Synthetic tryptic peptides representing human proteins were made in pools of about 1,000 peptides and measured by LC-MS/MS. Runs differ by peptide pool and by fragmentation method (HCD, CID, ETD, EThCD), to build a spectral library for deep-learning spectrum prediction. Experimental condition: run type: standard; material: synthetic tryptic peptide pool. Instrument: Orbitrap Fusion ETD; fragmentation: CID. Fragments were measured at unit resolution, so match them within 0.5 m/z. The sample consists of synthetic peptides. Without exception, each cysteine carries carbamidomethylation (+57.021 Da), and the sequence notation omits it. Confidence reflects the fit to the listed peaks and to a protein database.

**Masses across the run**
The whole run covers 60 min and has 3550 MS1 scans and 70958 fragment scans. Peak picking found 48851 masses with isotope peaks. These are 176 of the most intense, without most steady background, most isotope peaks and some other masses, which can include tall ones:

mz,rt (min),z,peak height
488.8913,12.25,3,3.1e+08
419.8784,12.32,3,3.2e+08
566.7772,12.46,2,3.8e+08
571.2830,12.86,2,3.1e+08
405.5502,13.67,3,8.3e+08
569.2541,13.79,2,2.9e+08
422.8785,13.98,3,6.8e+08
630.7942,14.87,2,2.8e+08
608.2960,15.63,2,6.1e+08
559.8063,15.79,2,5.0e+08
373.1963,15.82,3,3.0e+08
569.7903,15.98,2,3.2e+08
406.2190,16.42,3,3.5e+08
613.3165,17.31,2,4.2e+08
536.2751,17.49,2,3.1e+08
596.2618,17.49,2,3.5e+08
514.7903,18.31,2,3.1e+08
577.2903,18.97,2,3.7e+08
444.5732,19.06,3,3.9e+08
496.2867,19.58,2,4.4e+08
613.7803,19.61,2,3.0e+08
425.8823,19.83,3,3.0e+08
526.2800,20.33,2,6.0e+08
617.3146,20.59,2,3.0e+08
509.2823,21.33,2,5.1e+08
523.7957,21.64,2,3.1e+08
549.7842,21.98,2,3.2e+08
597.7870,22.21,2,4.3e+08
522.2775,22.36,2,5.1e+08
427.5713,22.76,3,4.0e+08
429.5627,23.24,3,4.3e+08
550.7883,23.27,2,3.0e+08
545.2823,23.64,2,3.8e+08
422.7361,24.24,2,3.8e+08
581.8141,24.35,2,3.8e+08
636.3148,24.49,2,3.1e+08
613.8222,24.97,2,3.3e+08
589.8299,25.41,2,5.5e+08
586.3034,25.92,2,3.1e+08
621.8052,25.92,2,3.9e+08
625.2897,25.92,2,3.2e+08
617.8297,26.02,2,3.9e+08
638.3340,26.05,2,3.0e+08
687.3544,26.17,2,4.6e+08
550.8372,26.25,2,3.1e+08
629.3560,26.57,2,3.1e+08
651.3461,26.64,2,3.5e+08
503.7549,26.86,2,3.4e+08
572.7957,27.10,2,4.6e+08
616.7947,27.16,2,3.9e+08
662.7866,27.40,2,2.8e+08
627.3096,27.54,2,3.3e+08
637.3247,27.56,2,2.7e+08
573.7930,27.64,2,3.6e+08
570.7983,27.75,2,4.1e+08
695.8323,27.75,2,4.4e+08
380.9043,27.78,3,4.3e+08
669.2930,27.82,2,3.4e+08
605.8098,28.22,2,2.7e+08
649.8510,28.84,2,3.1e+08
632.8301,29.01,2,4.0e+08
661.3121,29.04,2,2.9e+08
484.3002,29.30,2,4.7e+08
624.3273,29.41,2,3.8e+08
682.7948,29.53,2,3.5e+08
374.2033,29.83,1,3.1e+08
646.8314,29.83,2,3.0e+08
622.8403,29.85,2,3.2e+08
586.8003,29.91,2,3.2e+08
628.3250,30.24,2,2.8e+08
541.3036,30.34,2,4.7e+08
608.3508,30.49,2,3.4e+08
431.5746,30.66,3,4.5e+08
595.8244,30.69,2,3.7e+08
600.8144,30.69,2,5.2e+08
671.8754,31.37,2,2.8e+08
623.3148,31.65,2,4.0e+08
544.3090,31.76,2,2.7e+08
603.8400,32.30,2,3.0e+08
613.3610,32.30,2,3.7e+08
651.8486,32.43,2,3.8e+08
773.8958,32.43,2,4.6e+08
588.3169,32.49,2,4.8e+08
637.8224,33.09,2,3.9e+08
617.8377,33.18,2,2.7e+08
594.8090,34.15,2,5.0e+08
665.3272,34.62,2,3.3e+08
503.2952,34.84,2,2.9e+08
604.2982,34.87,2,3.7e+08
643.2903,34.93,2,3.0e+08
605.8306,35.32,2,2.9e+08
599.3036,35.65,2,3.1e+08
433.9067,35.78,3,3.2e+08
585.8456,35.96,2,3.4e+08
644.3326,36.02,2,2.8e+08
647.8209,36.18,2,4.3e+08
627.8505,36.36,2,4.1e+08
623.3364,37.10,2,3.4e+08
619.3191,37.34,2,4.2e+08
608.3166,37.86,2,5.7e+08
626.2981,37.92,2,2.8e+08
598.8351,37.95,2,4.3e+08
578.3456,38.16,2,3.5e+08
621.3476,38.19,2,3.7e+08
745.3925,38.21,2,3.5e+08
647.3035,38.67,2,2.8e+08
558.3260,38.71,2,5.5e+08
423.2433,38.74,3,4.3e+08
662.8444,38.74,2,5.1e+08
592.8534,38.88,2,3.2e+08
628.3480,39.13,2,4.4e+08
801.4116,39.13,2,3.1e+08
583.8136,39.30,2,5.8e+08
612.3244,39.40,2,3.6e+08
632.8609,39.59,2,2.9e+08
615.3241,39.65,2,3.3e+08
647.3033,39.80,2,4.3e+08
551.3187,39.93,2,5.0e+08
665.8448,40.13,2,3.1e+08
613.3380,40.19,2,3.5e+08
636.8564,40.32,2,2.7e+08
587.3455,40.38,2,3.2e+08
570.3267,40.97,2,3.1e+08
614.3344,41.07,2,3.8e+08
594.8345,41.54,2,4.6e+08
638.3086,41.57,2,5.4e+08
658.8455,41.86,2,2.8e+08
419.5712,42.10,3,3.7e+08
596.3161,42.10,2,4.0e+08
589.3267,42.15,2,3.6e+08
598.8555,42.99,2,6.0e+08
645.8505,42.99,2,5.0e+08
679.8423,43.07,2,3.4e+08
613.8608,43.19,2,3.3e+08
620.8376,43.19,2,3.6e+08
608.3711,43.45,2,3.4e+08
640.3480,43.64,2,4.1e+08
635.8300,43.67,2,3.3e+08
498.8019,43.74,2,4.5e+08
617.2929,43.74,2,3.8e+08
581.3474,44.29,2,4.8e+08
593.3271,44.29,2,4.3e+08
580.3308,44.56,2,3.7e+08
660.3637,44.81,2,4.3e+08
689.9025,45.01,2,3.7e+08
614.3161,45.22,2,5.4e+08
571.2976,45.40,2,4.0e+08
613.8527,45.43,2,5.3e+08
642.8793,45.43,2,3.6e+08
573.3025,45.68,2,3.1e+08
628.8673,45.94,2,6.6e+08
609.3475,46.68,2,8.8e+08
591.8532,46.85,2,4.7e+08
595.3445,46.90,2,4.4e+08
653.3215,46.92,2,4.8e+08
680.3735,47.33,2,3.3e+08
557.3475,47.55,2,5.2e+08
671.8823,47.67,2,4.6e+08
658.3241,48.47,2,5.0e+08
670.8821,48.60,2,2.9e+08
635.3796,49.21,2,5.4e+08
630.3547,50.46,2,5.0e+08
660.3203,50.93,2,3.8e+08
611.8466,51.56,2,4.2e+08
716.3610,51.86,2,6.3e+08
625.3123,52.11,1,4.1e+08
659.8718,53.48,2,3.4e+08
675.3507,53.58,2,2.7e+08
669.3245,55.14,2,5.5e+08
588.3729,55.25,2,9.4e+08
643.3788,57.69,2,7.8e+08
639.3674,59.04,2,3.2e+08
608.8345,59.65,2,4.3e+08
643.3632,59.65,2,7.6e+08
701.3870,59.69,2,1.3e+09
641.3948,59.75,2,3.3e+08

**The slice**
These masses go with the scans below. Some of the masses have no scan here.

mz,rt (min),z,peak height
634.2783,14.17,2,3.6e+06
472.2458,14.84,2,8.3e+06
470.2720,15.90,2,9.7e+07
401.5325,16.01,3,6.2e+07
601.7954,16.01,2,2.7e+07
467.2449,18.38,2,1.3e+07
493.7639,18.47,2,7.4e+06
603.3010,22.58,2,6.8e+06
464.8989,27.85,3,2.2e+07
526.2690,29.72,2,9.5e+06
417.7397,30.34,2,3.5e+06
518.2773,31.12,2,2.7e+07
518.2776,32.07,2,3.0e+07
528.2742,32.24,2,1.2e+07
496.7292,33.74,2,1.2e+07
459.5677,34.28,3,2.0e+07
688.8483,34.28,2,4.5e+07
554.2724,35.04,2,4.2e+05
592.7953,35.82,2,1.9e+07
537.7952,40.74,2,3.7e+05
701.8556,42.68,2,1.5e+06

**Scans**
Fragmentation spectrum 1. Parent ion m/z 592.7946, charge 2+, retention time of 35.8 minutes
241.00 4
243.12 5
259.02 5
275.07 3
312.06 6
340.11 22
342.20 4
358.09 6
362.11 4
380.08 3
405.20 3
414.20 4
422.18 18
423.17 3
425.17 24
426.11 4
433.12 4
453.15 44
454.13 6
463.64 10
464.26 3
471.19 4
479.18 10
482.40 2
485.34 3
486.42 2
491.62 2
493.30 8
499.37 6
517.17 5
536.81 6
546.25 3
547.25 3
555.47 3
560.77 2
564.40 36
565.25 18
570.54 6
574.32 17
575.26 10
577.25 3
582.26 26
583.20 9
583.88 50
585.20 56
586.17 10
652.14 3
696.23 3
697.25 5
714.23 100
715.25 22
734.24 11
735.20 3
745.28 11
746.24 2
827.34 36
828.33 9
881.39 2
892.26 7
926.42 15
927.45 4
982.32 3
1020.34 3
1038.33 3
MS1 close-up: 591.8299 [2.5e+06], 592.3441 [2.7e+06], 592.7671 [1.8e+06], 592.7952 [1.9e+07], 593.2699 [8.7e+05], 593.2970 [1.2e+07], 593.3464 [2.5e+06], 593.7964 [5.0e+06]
First choice: EEVIEYFQK (confidence 99%)
Ion assignments: 275.07 -> y2; 422.18 -> y3; 585.20 -> y4; 714.23 -> y5; 827.34 -> y6; 414.20 -> y6++; 926.42 -> y7; 463.64 -> y7++; 259.02 -> b2; 358.09 -> b3; 471.19 -> b4; 1038.33 -> b8; 696.23 -> y5-H2O; 697.25 -> y5-NH3; 241.00 -> b2-H2O; 340.11 -> b3-H2O; 453.15 -> b4-H2O; 582.26 -> b5-H2O; 745.28 -> b6-H2O; 892.26 -> b7-H2O; 1020.34 -> b8-H2O; 583.88 -> prec-H2O++; 423.17 -> y3 13C; 454.13 -> b4-H2O 13C; 583.20 -> b5-H2O 13C; 586.17 -> y4 13C; 715.25 -> y5 13C; 746.24 -> b6-H2O 13C; 828.33 -> y6 13C; 927.45 -> y7 13C

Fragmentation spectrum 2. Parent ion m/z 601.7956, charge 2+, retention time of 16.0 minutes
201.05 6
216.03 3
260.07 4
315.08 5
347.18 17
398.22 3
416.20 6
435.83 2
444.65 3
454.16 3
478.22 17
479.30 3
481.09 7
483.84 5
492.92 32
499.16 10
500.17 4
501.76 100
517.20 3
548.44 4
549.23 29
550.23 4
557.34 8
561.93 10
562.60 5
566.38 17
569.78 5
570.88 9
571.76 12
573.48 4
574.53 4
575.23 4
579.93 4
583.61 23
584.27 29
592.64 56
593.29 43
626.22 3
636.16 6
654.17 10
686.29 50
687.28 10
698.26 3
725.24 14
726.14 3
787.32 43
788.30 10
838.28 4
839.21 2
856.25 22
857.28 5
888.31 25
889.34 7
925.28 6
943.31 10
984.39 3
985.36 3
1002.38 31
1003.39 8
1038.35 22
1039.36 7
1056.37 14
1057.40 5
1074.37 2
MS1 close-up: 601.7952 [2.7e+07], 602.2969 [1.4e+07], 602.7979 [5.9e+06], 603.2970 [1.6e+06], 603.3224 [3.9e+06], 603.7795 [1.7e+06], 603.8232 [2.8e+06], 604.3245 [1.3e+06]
First choice: AENTTHAMSIK (confidence 99%)
Ion assignments: 260.07 -> y2; 347.18 -> y3; 478.22 -> y4; 549.23 -> y5; 686.29 -> y6; 787.32 -> y7; 888.31 -> y8; 444.65 -> y8++; 1002.38 -> y9; 501.76 -> y9++; 566.38 -> y10++; 201.05 -> b2; 315.08 -> b3; 416.20 -> b4; 517.20 -> b5; 654.17 -> b6; 725.24 -> b7; 856.25 -> b8; 943.31 -> b9; 1056.37 -> b10; 984.39 -> y9-H2O; 557.34 -> y10-H2O++; 398.22 -> b4-H2O; 499.16 -> b5-H2O; 636.16 -> b6-H2O; 838.28 -> b8-H2O; 925.28 -> b9-H2O; 1038.35 -> b10-H2O; 626.22 -> a6; 592.64 -> prec-H2O++; 479.30 -> y4 13C; 550.23 -> y5 13C; 687.28 -> y6 13C; 726.14 -> b7 13C; 788.30 -> y7 13C; 857.28 -> b8 13C; 889.34 -> y8 13C; 1003.39 -> y9 13C; 1057.40 -> b10 13C

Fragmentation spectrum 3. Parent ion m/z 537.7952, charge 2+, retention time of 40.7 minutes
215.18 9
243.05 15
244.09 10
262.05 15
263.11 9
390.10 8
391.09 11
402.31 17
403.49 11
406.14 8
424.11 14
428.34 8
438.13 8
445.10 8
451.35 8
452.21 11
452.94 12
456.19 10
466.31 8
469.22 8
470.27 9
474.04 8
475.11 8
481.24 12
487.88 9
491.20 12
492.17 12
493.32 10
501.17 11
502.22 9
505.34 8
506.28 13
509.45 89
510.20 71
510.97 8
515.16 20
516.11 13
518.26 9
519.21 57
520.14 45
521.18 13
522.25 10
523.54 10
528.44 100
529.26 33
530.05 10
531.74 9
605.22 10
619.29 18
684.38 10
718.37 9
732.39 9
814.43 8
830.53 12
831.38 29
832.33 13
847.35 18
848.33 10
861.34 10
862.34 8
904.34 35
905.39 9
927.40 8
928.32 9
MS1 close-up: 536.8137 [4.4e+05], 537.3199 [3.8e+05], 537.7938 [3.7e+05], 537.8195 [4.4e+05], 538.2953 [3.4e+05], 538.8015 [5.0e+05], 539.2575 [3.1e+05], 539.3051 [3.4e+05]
First choice: VAGDIIDFPK (confidence 99%)
Ion assignments: 391.09 -> y3; 506.28 -> y4; 619.29 -> y5; 732.39 -> y6; 847.35 -> y7; 904.34 -> y8; 452.94 -> y8++; 456.19 -> b5; 684.38 -> b7; 831.38 -> b8; 928.32 -> b9; 438.13 -> b5-H2O; 814.43 -> b8-NH3; 428.34 -> a5; 528.44 -> prec-H2O++; 832.33 -> b8 13C; 848.33 -> y7 13C; 905.39 -> y8 13C

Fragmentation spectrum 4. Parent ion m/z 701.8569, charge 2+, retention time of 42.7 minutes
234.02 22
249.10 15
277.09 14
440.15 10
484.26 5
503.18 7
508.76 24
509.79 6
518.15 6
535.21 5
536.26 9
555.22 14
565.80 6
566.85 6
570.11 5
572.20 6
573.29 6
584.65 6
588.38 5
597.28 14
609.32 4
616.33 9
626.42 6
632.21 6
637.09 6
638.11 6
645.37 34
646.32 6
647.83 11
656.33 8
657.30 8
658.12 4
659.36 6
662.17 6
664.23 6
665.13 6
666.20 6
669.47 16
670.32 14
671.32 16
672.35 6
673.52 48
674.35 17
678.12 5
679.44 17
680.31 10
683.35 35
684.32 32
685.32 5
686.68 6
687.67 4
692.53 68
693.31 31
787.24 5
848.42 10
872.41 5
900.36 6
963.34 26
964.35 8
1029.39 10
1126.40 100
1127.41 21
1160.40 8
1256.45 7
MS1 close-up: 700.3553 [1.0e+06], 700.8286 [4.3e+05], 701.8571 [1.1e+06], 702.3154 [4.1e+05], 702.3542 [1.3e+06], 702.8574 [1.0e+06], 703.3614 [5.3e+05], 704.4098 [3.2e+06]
First choice: (+26)-IHYDTMIENLK (confidence 70%)
Ion assignments: 503.18 -> y4; 616.33 -> y5; 848.42 -> y7; 963.34 -> y8; 1126.40 -> y9; 632.21 -> y10++; 277.09 -> b2; 440.15 -> b3; 555.22 -> b4; 656.33 -> b5; 787.24 -> b6; 900.36 -> b7; 1029.39 -> b8; 572.20 -> b9++; 1256.45 -> b10; 249.10 -> a2; 872.41 -> a7; 692.53 -> prec-H2O++; 964.35 -> y8 13C; 1127.41 -> y9 13C

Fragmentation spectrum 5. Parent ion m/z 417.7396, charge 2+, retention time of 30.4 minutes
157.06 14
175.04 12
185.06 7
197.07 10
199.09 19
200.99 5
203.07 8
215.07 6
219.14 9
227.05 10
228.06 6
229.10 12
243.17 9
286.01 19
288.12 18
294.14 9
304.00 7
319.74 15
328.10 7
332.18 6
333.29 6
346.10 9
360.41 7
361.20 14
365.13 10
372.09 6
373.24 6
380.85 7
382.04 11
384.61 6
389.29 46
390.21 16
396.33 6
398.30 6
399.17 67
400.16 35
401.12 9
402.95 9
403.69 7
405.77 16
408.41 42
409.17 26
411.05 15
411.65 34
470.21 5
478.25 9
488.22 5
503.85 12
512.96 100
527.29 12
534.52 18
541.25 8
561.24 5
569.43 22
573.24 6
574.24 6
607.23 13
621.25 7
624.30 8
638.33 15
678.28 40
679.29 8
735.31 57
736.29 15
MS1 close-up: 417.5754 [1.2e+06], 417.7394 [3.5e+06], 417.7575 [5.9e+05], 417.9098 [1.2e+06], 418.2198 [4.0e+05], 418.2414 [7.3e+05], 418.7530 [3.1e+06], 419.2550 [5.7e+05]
First choice: VGAELAFK (confidence 99%)
Ion assignments: 294.14 -> y2; 365.13 -> y3; 478.25 -> y4; 607.23 -> y5; 678.28 -> y6; 735.31 -> y7; 157.06 -> b2; 470.21 -> b5; 541.25 -> b6; 408.41 -> prec-H2O++; 679.29 -> y6 13C; 736.29 -> y7 13C

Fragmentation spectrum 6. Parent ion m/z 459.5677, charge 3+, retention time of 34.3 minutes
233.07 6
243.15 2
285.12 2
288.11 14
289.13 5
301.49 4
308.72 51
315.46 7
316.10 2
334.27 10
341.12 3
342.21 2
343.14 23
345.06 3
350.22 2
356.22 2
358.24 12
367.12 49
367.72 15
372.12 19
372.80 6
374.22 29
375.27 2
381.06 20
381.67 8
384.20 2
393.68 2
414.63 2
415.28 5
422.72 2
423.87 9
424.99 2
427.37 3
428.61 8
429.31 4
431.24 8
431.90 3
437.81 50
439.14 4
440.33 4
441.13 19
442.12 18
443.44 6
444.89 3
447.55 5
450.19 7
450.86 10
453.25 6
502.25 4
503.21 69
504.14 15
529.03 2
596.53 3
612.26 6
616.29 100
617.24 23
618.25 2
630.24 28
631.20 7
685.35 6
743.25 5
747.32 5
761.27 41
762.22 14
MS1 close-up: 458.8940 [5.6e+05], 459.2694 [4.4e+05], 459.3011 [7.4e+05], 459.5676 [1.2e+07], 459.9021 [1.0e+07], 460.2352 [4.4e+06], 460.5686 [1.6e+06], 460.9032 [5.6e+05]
First choice: IHYDTMIENLK (confidence 99%)
Ion assignments: 374.22 -> y3; 503.21 -> y4; 616.29 -> y5; 308.72 -> y5++; 747.32 -> y6; 630.24 -> b5; 761.27 -> b6; 381.06 -> b6++; 437.81 -> b7++; 356.22 -> y3-H2O; 233.07 -> b2-H2O; 372.12 -> b6-H2O++; 375.27 -> y3 13C; 504.14 -> y4 13C; 617.24 -> y5 13C; 631.20 -> b5 13C; 762.22 -> b6 13C

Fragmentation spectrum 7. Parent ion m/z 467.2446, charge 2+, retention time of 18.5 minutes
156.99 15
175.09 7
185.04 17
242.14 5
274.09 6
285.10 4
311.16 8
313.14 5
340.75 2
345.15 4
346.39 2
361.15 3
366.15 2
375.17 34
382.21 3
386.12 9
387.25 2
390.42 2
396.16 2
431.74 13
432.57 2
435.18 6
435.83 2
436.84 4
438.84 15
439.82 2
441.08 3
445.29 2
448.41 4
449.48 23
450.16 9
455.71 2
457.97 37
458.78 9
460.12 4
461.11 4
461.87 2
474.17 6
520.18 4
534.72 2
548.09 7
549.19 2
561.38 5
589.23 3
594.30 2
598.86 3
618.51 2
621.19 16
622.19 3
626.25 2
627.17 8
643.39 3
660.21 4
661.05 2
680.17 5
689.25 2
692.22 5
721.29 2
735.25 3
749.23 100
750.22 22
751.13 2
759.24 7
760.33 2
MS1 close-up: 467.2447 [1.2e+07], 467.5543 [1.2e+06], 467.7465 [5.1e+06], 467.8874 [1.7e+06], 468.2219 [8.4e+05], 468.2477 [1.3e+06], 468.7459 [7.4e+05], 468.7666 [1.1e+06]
First choice: ALGAM(ox)EAVR (confidence 99%)
Ion assignments: 175.09 -> y1; 274.09 -> y2; 345.15 -> y3; 474.17 -> y4; 621.19 -> y5; 311.16 -> y5++; 692.22 -> y6; 749.23 -> y7; 375.17 -> y7++; 431.74 -> y8++; 185.04 -> b2; 242.14 -> b3; 313.14 -> b4; 460.12 -> b5; 589.23 -> b6; 660.21 -> b7; 759.24 -> b8; 285.10 -> a4; 156.99 -> y1-H2O or a2; 457.97 -> prec-H2O++; 622.19 -> y5 13C; 661.05 -> b7 13C; 750.22 -> y7 13C; 760.33 -> b8 13C

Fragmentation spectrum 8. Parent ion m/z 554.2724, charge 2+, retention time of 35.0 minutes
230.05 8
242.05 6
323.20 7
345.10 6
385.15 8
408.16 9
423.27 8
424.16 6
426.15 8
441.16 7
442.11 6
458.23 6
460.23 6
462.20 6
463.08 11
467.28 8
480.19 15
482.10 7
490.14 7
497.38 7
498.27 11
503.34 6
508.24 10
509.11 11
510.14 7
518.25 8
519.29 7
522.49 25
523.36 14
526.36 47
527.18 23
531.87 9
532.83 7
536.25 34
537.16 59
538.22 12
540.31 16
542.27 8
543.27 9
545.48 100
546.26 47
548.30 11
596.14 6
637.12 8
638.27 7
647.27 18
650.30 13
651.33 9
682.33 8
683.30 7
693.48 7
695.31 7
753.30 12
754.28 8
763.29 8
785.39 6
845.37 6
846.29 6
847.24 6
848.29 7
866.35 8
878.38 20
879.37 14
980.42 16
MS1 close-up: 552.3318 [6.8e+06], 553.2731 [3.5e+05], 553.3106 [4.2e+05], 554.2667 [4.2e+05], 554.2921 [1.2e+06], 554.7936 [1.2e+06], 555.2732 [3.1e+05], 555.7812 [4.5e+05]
First choice: not identified

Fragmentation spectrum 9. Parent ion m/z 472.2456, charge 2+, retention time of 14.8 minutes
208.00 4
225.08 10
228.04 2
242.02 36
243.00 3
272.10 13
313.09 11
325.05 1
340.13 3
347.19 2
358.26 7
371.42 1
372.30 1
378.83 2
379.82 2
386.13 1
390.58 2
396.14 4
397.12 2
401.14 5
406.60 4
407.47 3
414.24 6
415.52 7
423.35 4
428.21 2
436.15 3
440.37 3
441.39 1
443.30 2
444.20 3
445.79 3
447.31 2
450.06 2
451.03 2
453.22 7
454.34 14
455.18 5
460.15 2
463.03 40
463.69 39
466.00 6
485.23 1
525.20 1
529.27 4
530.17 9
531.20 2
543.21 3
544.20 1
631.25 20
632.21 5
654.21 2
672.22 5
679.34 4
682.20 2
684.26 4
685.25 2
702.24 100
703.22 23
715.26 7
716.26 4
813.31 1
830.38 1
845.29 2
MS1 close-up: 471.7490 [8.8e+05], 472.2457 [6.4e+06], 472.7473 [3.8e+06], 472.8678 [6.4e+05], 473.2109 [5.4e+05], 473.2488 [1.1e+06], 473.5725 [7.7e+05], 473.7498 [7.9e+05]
First choice: LQATEEPR (confidence 99%)
Ion assignments: 272.10 -> y2; 401.14 -> y3; 530.17 -> y4; 631.25 -> y5; 702.24 -> y6; 242.02 -> b2; 313.09 -> b3; 414.24 -> b4; 543.21 -> b5; 672.22 -> b6; 684.26 -> y6-H2O; 225.08 -> b2-NH3; 396.14 -> b4-H2O; 654.21 -> b6-H2O; 463.03 -> prec-H2O++; 531.20 -> y4 13C; 544.20 -> b5 13C; 632.21 -> y5 13C; 703.22 -> y6 13C

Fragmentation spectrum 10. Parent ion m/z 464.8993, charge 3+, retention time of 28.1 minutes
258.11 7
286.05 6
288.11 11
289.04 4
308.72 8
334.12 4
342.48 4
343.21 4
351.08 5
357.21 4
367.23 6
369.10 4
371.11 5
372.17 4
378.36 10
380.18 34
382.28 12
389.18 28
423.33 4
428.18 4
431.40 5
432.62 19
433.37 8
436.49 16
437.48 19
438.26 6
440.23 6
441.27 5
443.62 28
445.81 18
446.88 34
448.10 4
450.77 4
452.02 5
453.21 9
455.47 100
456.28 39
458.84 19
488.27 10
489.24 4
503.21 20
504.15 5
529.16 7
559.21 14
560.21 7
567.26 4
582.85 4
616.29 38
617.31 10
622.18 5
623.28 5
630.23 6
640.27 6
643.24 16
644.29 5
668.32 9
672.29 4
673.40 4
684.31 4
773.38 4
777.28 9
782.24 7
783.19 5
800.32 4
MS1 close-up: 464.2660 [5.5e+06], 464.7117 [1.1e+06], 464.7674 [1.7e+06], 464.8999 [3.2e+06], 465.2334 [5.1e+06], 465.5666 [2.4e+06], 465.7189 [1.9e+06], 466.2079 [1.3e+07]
Compared with scan 6, this peptide measures about 15.99 Da heavier. Recurring here: that scan's b5, y4 and y5. Moved by the same mass, divided by the ion's charge: scan 6's b6 to 777.28, b6++ to 389.18, b7++ to 445.81.
First choice: IHYDTM(ox)IENLK (confidence 99%)
Ion assignments: 503.21 -> y4; 616.29 -> y5; 382.28 -> y6++; 432.62 -> y7++; 640.27 -> y10++; 529.16 -> b4; 630.23 -> b5; 777.28 -> b6; 389.18 -> b6++; 445.81 -> b7++; 380.18 -> b6-H2O++; 458.84 -> prec-H2O+++; 504.15 -> y4 13C; 617.31 -> y5 13C

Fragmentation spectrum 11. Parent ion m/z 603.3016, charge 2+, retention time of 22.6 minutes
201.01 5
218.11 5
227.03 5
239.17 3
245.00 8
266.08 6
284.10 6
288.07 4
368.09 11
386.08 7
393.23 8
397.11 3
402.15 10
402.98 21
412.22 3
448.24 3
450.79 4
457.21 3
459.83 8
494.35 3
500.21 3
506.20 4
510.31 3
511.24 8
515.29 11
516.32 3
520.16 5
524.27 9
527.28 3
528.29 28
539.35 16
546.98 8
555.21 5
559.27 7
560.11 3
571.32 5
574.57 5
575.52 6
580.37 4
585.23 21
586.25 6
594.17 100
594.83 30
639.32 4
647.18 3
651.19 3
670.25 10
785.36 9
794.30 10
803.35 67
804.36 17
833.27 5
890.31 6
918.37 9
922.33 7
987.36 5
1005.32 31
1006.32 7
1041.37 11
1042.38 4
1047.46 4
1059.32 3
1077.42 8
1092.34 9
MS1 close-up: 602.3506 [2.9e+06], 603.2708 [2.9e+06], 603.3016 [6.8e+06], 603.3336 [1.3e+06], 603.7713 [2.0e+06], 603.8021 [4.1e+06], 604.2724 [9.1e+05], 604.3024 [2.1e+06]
First choice: SAEDPFFKHK (confidence 99%)
Ion assignments: 284.10 -> y2; 412.22 -> y3; 559.27 -> y4; 803.35 -> y6; 402.15 -> y6++; 918.37 -> y7; 1047.46 -> y8; 524.27 -> y8++; 288.07 -> b3; 402.98 -> b4; 500.21 -> b5; 647.18 -> b6; 794.30 -> b7; 922.33 -> b8; 1059.32 -> b9; 266.08 -> y2-H2O; 785.36 -> y6-H2O; 515.29 -> y8-H2O++; 1041.37 -> b9-H2O; 594.17 -> prec-H2O++; 560.11 -> y4 13C; 804.36 -> y6 13C

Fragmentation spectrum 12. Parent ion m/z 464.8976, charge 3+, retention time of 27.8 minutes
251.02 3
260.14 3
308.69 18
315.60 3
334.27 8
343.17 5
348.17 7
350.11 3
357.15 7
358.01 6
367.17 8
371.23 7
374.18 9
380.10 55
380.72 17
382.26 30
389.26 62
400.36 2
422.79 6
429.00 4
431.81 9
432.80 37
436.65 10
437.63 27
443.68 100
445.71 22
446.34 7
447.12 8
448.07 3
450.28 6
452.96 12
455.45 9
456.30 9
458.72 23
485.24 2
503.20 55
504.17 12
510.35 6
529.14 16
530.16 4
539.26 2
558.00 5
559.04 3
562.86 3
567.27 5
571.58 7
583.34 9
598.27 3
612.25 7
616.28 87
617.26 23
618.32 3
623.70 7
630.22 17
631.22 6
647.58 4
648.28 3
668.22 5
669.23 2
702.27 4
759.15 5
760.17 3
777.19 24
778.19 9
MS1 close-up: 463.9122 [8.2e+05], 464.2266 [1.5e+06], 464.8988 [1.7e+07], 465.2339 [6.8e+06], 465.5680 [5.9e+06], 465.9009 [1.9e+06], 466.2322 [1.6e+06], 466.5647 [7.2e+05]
Same precursor as scan 10 and at about the same time. The peaks in common include that scan's b5, b6, b6++, b7++, y4, y5, y6++ and y7++.
First choice: IHYDTM(ox)IENLK (confidence 99%)
Ion assignments: 260.14 -> y2; 374.18 -> y3; 503.20 -> y4; 616.28 -> y5; 308.69 -> y5++; 382.26 -> y6++; 432.80 -> y7++; 251.02 -> b2; 529.14 -> b4; 630.22 -> b5; 315.60 -> b5++; 777.19 -> b6; 389.26 -> b6++; 445.71 -> b7++; 567.27 -> b9++; 623.70 -> b10++; 357.15 -> y3-NH3; 485.24 -> y4-H2O; 612.25 -> b5-H2O; 380.10 -> b6-H2O++; 436.65 -> b7-H2O++; 504.17 -> y4 13C; 530.16 -> b4 13C; 617.26 -> y5 13C; 778.19 -> b6 13C

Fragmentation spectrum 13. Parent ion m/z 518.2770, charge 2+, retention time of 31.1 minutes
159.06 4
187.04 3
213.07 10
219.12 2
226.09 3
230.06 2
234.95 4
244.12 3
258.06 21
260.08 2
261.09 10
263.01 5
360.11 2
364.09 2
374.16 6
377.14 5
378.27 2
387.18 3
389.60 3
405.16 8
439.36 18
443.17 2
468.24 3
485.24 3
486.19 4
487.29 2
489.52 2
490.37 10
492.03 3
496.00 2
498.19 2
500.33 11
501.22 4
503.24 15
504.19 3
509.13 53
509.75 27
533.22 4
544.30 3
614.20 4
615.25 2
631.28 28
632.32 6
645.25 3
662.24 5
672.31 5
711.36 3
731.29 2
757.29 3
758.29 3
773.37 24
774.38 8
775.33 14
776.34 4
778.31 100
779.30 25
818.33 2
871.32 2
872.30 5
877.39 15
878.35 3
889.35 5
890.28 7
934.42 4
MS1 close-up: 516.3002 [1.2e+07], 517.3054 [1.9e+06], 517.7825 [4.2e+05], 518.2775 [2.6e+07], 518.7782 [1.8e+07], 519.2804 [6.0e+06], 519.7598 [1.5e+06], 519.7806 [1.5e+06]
First choice: GTVFQELNK (confidence 99%)
Ion assignments: 261.09 -> y2; 374.16 -> y3; 503.24 -> y4; 631.28 -> y5; 778.31 -> y6; 389.60 -> y6++; 877.39 -> y7; 439.36 -> y7++; 159.06 -> b2; 258.06 -> b3; 405.16 -> b4; 533.22 -> b5; 662.24 -> b6; 775.33 -> b7; 889.35 -> b8; 485.24 -> y4-H2O; 486.19 -> y4-NH3; 614.20 -> y5-NH3; 387.18 -> b4-H2O; 645.25 -> b6-NH3; 757.29 -> b7-H2O; 871.32 -> b8-H2O; 872.30 -> b8-NH3; 230.06 -> a3; 377.14 -> a4; 509.13 -> prec-H2O++; 504.19 -> y4 13C; 632.32 -> y5 13C; 776.34 -> b7 13C; 779.30 -> y6 13C; 878.35 -> y7 13C

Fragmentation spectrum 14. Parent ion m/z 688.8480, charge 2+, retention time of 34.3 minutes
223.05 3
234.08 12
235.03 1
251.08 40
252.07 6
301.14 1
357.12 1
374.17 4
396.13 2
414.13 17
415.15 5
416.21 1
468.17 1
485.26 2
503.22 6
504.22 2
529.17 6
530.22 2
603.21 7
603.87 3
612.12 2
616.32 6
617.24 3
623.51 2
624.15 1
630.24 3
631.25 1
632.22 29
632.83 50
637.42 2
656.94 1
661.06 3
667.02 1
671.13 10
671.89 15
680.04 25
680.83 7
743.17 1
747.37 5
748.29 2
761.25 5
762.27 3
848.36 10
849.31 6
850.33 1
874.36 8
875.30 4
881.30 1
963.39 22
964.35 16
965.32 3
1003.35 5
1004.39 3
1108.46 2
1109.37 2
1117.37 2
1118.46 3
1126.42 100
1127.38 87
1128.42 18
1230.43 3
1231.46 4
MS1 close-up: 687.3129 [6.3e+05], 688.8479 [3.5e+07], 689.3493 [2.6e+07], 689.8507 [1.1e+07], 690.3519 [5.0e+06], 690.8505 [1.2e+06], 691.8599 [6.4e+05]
Same neutral mass as scan 6, in a different charge state and at about the same time. Shared peaks include scan 6's b5, b6, y3, y4, y5 and y6.
First choice: IHYDTMIENLK (confidence 99%)
Ion assignments: 374.17 -> y3; 503.22 -> y4; 616.32 -> y5; 747.37 -> y6; 848.36 -> y7; 963.39 -> y8; 1126.42 -> y9; 632.22 -> y10++; 251.08 -> b2; 414.13 -> b3; 529.17 -> b4; 630.24 -> b5; 761.25 -> b6; 874.36 -> b7; 1003.35 -> b8; 1117.37 -> b9; 1230.43 -> b10; 1108.46 -> y9-H2O; 1109.37 -> y9-NH3; 234.08 -> b2-NH3; 396.13 -> b3-H2O; 223.05 -> a2; 680.04 -> prec-H2O++; 415.15 -> b3 13C; 504.22 -> y4 13C; 530.22 -> b4 13C; 617.24 -> y5 13C; 631.25 -> b5 13C; 748.29 -> y6 13C; 762.27 -> b6 13C; 849.31 -> y7 13C; 875.30 -> b7 13C; 964.35 -> y8 13C; 1004.39 -> b8 13C; 1127.38 -> y9 13C

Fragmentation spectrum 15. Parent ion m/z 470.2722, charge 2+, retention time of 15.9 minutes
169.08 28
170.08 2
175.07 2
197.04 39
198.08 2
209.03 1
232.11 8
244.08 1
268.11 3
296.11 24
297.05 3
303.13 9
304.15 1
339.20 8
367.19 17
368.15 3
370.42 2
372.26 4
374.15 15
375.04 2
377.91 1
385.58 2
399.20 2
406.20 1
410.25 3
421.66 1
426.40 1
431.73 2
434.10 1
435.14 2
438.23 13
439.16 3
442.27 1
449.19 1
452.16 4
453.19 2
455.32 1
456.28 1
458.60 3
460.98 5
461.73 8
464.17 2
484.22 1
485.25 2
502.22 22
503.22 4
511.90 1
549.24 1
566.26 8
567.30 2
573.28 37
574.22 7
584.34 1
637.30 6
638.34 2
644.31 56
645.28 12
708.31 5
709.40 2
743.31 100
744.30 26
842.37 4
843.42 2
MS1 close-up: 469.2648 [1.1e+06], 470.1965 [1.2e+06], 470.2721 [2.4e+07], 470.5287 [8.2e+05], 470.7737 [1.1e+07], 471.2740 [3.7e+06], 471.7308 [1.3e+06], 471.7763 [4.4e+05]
First choice: SPGVPAGAKR (confidence 65%) or PVSKPQAGR (confidence 15%) or SPGPVAGAKR (confidence 5%)
Ion assignments, taking the likeliest candidate: 303.13 -> y2; 374.15 -> y3; 502.22 -> y5; 438.23 -> b5; 566.26 -> b7; 637.30 -> b8; 485.25 -> y5-NH3; 410.25 -> a5; 375.04 -> y3 13C; 439.16 -> b5 13C; 503.22 -> y5 13C; 567.30 -> b7 13C; 638.34 -> b8 13C

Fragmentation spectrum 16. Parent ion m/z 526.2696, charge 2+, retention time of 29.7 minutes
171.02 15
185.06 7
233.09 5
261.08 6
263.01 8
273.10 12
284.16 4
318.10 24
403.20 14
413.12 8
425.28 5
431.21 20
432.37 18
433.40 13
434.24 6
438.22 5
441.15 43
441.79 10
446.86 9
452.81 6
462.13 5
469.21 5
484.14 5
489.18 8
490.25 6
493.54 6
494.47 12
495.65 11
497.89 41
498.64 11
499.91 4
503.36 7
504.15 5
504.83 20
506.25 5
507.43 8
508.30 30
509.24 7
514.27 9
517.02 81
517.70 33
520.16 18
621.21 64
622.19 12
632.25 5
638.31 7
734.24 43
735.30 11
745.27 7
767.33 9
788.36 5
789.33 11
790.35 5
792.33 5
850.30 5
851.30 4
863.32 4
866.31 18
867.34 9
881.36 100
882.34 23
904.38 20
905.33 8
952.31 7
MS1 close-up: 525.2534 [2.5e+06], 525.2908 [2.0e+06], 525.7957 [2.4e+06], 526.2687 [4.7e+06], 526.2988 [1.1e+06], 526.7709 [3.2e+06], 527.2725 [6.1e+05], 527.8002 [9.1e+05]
First choice: VAFLTKEDE (confidence 99%)
Ion assignments: 263.01 -> y2; 520.16 -> y4; 621.21 -> y5; 734.24 -> y6; 881.36 -> y7; 441.15 -> y7++; 952.31 -> y8; 171.02 -> b2; 318.10 -> b3; 431.21 -> b4; 789.33 -> b7; 904.38 -> b8; 863.32 -> y7-H2O; 413.12 -> b4-H2O; 514.27 -> b5-H2O; 403.20 -> a4; 517.02 -> prec-H2O++; 622.19 -> y5 13C; 735.30 -> y6 13C; 790.35 -> b7 13C; 882.34 -> y7 13C; 905.33 -> b8 13C

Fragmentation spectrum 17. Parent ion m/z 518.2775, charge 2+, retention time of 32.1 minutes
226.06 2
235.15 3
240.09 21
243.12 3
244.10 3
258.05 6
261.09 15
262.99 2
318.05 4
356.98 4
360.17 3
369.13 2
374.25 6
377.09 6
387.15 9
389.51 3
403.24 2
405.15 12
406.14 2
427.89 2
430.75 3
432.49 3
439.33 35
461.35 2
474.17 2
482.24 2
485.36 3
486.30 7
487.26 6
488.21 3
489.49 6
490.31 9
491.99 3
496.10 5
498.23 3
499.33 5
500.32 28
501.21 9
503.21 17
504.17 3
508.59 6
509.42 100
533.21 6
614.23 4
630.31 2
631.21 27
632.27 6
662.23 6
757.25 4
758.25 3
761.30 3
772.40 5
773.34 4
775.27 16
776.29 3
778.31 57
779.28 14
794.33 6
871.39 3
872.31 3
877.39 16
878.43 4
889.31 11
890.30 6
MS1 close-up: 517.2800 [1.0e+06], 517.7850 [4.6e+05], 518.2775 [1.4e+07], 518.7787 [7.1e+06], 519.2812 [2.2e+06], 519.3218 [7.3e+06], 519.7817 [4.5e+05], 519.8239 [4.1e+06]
Same precursor as scan 13. Shared peaks include scan 13's b8, y2, y3, y4, y5, y6, y7 and y7++.
First choice: GTVFQELNK (confidence 99%)
Ion assignments: 261.09 -> y2; 374.25 -> y3; 503.21 -> y4; 631.21 -> y5; 778.31 -> y6; 877.39 -> y7; 439.33 -> y7++; 258.05 -> b3; 405.15 -> b4; 533.21 -> b5; 662.23 -> b6; 775.27 -> b7; 889.31 -> b8; 614.23 -> y5-NH3; 761.30 -> y6-NH3; 240.09 -> b3-H2O; 387.15 -> b4-H2O; 757.25 -> b7-H2O; 871.39 -> b8-H2O; 872.31 -> b8-NH3; 377.09 -> a4; 509.42 -> prec-H2O++; 406.14 -> b4 13C; 504.17 -> y4 13C; 632.27 -> y5 13C; 776.29 -> b7 13C; 779.28 -> y6 13C; 878.43 -> y7 13C; 890.30 -> b8 13C

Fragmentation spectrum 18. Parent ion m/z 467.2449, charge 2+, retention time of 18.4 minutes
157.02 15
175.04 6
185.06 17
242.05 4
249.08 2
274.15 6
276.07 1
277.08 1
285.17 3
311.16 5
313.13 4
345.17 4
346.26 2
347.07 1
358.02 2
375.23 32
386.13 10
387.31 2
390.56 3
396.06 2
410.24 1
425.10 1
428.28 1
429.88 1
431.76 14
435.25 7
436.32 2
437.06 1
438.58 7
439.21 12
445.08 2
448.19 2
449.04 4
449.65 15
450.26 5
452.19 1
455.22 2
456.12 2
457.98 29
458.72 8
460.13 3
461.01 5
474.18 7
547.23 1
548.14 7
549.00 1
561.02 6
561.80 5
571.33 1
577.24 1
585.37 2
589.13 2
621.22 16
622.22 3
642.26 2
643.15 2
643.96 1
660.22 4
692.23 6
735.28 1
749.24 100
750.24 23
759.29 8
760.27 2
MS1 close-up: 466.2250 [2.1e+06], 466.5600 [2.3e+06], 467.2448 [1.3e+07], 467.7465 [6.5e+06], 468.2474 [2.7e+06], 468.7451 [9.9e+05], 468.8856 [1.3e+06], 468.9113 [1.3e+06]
Same precursor as scan 7 and at about the same time. The peaks in common include scan 7's y3, y4, y5, y5++, y6, y7, y7++ and y8++.
First choice: ALGAM(ox)EAVR (confidence 99%)
Ion assignments: 175.04 -> y1; 274.15 -> y2; 345.17 -> y3; 474.18 -> y4; 621.22 -> y5; 311.16 -> y5++; 692.23 -> y6; 749.24 -> y7; 375.23 -> y7++; 431.76 -> y8++; 185.06 -> b2; 242.05 -> b3; 313.13 -> b4; 460.13 -> b5; 660.22 -> b7; 759.29 -> b8; 157.02 -> a2 or y1-H2O; 457.98 -> prec-H2O++; 622.22 -> y5 13C; 750.24 -> y7 13C; 760.27 -> b8 13C

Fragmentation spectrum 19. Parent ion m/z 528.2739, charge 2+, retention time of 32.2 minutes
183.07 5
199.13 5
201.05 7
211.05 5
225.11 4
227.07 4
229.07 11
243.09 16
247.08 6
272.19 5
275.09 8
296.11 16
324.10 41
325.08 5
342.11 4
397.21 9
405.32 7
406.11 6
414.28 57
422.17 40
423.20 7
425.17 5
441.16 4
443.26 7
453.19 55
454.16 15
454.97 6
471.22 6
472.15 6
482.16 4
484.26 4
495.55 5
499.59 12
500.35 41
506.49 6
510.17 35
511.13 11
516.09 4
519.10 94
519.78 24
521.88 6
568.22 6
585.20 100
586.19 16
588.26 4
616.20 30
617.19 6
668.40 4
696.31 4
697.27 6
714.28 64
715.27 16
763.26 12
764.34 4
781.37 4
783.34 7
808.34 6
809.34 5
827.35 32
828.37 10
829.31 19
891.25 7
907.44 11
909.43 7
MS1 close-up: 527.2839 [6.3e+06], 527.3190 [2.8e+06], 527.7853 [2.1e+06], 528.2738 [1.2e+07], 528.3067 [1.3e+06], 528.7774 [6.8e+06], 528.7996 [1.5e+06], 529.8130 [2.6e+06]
Relative to scan 1, this peptide measures about 129.04 Da lighter. Recurring here: scan 1's y2, y3, y4, y5, y6 and y6++. Shifted by that mass: that scan's b3 to 229.07 (b2 here), b4 to 342.11 (b3 here).
First choice: EVIEYFQK (confidence 99%)
Ion assignments: 275.09 -> y2; 422.17 -> y3; 585.20 -> y4; 714.28 -> y5; 827.35 -> y6; 414.28 -> y6++; 229.07 -> b2; 342.11 -> b3; 471.22 -> b4; 781.37 -> b6; 568.22 -> y4-NH3; 696.31 -> y5-H2O; 697.27 -> y5-NH3; 211.05 -> b2-H2O; 324.10 -> b3-H2O; 453.19 -> b4-H2O; 616.20 -> b5-H2O; 763.26 -> b6-H2O; 201.05 -> a2; 519.10 -> prec-H2O++; 423.20 -> y3 13C; 454.16 -> b4-H2O 13C; 586.19 -> y4 13C; 617.19 -> b5-H2O 13C; 715.27 -> y5 13C; 764.34 -> b6-H2O 13C; 828.37 -> y6 13C

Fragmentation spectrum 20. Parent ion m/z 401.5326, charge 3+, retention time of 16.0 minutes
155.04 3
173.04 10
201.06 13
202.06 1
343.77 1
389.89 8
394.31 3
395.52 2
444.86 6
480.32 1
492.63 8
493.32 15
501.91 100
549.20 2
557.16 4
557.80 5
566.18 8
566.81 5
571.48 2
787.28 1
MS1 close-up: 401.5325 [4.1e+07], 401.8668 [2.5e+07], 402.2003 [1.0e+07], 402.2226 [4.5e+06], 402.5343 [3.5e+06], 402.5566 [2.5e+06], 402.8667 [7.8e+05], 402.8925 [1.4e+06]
Same neutral mass as scan 2, at another charge and at about the same time. Shared peaks include scan 2's b2, y5, y7, y8++, y9++ and y10++.
First choice: AENTTHAMSIK (confidence 99%)
Ion assignments: 549.20 -> y5; 787.28 -> y7; 394.31 -> y7++; 444.86 -> y8++; 501.91 -> y9++; 566.18 -> y10++; 201.06 -> b2; 492.63 -> y9-H2O++; 557.16 -> y10-H2O++; 173.04 -> a2

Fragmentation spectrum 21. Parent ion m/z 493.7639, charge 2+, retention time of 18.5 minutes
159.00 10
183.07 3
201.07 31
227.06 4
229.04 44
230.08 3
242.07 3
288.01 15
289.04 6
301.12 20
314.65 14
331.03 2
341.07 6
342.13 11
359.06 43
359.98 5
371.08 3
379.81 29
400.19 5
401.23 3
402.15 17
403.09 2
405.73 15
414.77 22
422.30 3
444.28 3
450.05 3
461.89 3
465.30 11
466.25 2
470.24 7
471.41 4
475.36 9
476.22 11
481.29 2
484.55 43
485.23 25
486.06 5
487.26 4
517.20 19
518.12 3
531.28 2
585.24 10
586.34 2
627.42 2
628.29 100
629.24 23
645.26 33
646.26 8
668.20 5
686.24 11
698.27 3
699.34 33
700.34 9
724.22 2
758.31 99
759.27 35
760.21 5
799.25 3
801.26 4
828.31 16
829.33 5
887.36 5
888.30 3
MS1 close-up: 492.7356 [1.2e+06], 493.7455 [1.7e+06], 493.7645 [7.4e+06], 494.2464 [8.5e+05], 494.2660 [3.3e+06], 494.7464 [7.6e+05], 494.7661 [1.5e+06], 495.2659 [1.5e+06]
First choice: VEIQDTPGK (confidence 90%)
Ion assignments: 301.12 -> y3; 402.15 -> y4; 517.20 -> y5; 645.26 -> y6; 758.31 -> y7; 379.81 -> y7++; 887.36 -> y8; 444.28 -> y8++; 229.04 -> b2; 342.13 -> b3; 470.24 -> b4; 585.24 -> b5; 686.24 -> b6; 668.20 -> b6-H2O; 201.07 -> a2; 484.55 -> prec-H2O++; 403.09 -> y4 13C; 518.12 -> y5 13C; 586.34 -> b5 13C; 646.26 -> y6 13C; 759.27 -> y7 13C; 888.30 -> y8 13C

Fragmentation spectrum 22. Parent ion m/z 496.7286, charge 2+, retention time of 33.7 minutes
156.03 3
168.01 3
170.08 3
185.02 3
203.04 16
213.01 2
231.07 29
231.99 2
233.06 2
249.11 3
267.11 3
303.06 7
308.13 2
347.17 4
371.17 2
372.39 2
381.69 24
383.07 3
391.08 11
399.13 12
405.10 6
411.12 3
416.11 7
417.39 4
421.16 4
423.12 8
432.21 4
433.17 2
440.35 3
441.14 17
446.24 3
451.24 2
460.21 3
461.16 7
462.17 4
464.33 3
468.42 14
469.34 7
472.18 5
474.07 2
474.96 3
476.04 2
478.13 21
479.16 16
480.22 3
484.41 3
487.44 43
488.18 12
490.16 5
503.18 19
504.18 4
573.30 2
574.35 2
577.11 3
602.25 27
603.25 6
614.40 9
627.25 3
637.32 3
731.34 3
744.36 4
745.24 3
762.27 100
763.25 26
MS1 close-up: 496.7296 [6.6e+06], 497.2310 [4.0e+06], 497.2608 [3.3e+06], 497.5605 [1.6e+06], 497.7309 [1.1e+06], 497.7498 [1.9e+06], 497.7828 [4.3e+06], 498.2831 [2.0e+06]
First choice: TECVSLFH (confidence 99%)
Ion assignments: 156.03 -> y1; 303.06 -> y2; 416.11 -> y3; 503.18 -> y4; 602.25 -> y5; 762.27 -> y6; 381.69 -> y6++; 231.07 -> b2; 391.08 -> b3; 490.16 -> b4; 577.11 -> b5; 399.13 -> y3-NH3; 744.36 -> y6-H2O; 213.01 -> b2-H2O; 472.18 -> b4-H2O; 203.04 -> a2; 487.44 -> prec-H2O++; 504.18 -> y4 13C; 603.25 -> y5 13C; 763.25 -> y6 13C

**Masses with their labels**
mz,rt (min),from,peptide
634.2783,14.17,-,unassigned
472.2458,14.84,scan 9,LQATEEPR
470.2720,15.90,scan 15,SPGVPAGAKR (uncertain)
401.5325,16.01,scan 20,AENTTHAMSIK
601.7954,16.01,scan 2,AENTTHAMSIK
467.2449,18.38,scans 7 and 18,ALGAM(ox)EAVR
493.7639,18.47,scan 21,VEIQDTPGK
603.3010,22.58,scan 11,SAEDPFFKHK
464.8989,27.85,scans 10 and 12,IHYDTM(ox)IENLK
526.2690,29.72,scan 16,VAFLTKEDE
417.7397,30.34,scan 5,VGAELAFK
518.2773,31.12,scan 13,GTVFQELNK
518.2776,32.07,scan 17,GTVFQELNK
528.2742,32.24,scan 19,EVIEYFQK
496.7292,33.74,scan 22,TECVSLFH
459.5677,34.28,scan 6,IHYDTMIENLK
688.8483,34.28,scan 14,IHYDTMIENLK
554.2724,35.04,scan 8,unassigned
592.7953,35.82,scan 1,EEVIEYFQK
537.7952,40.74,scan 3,VAGDIIDFPK
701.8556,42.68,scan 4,(+26)-IHYDTMIENLK (uncertain)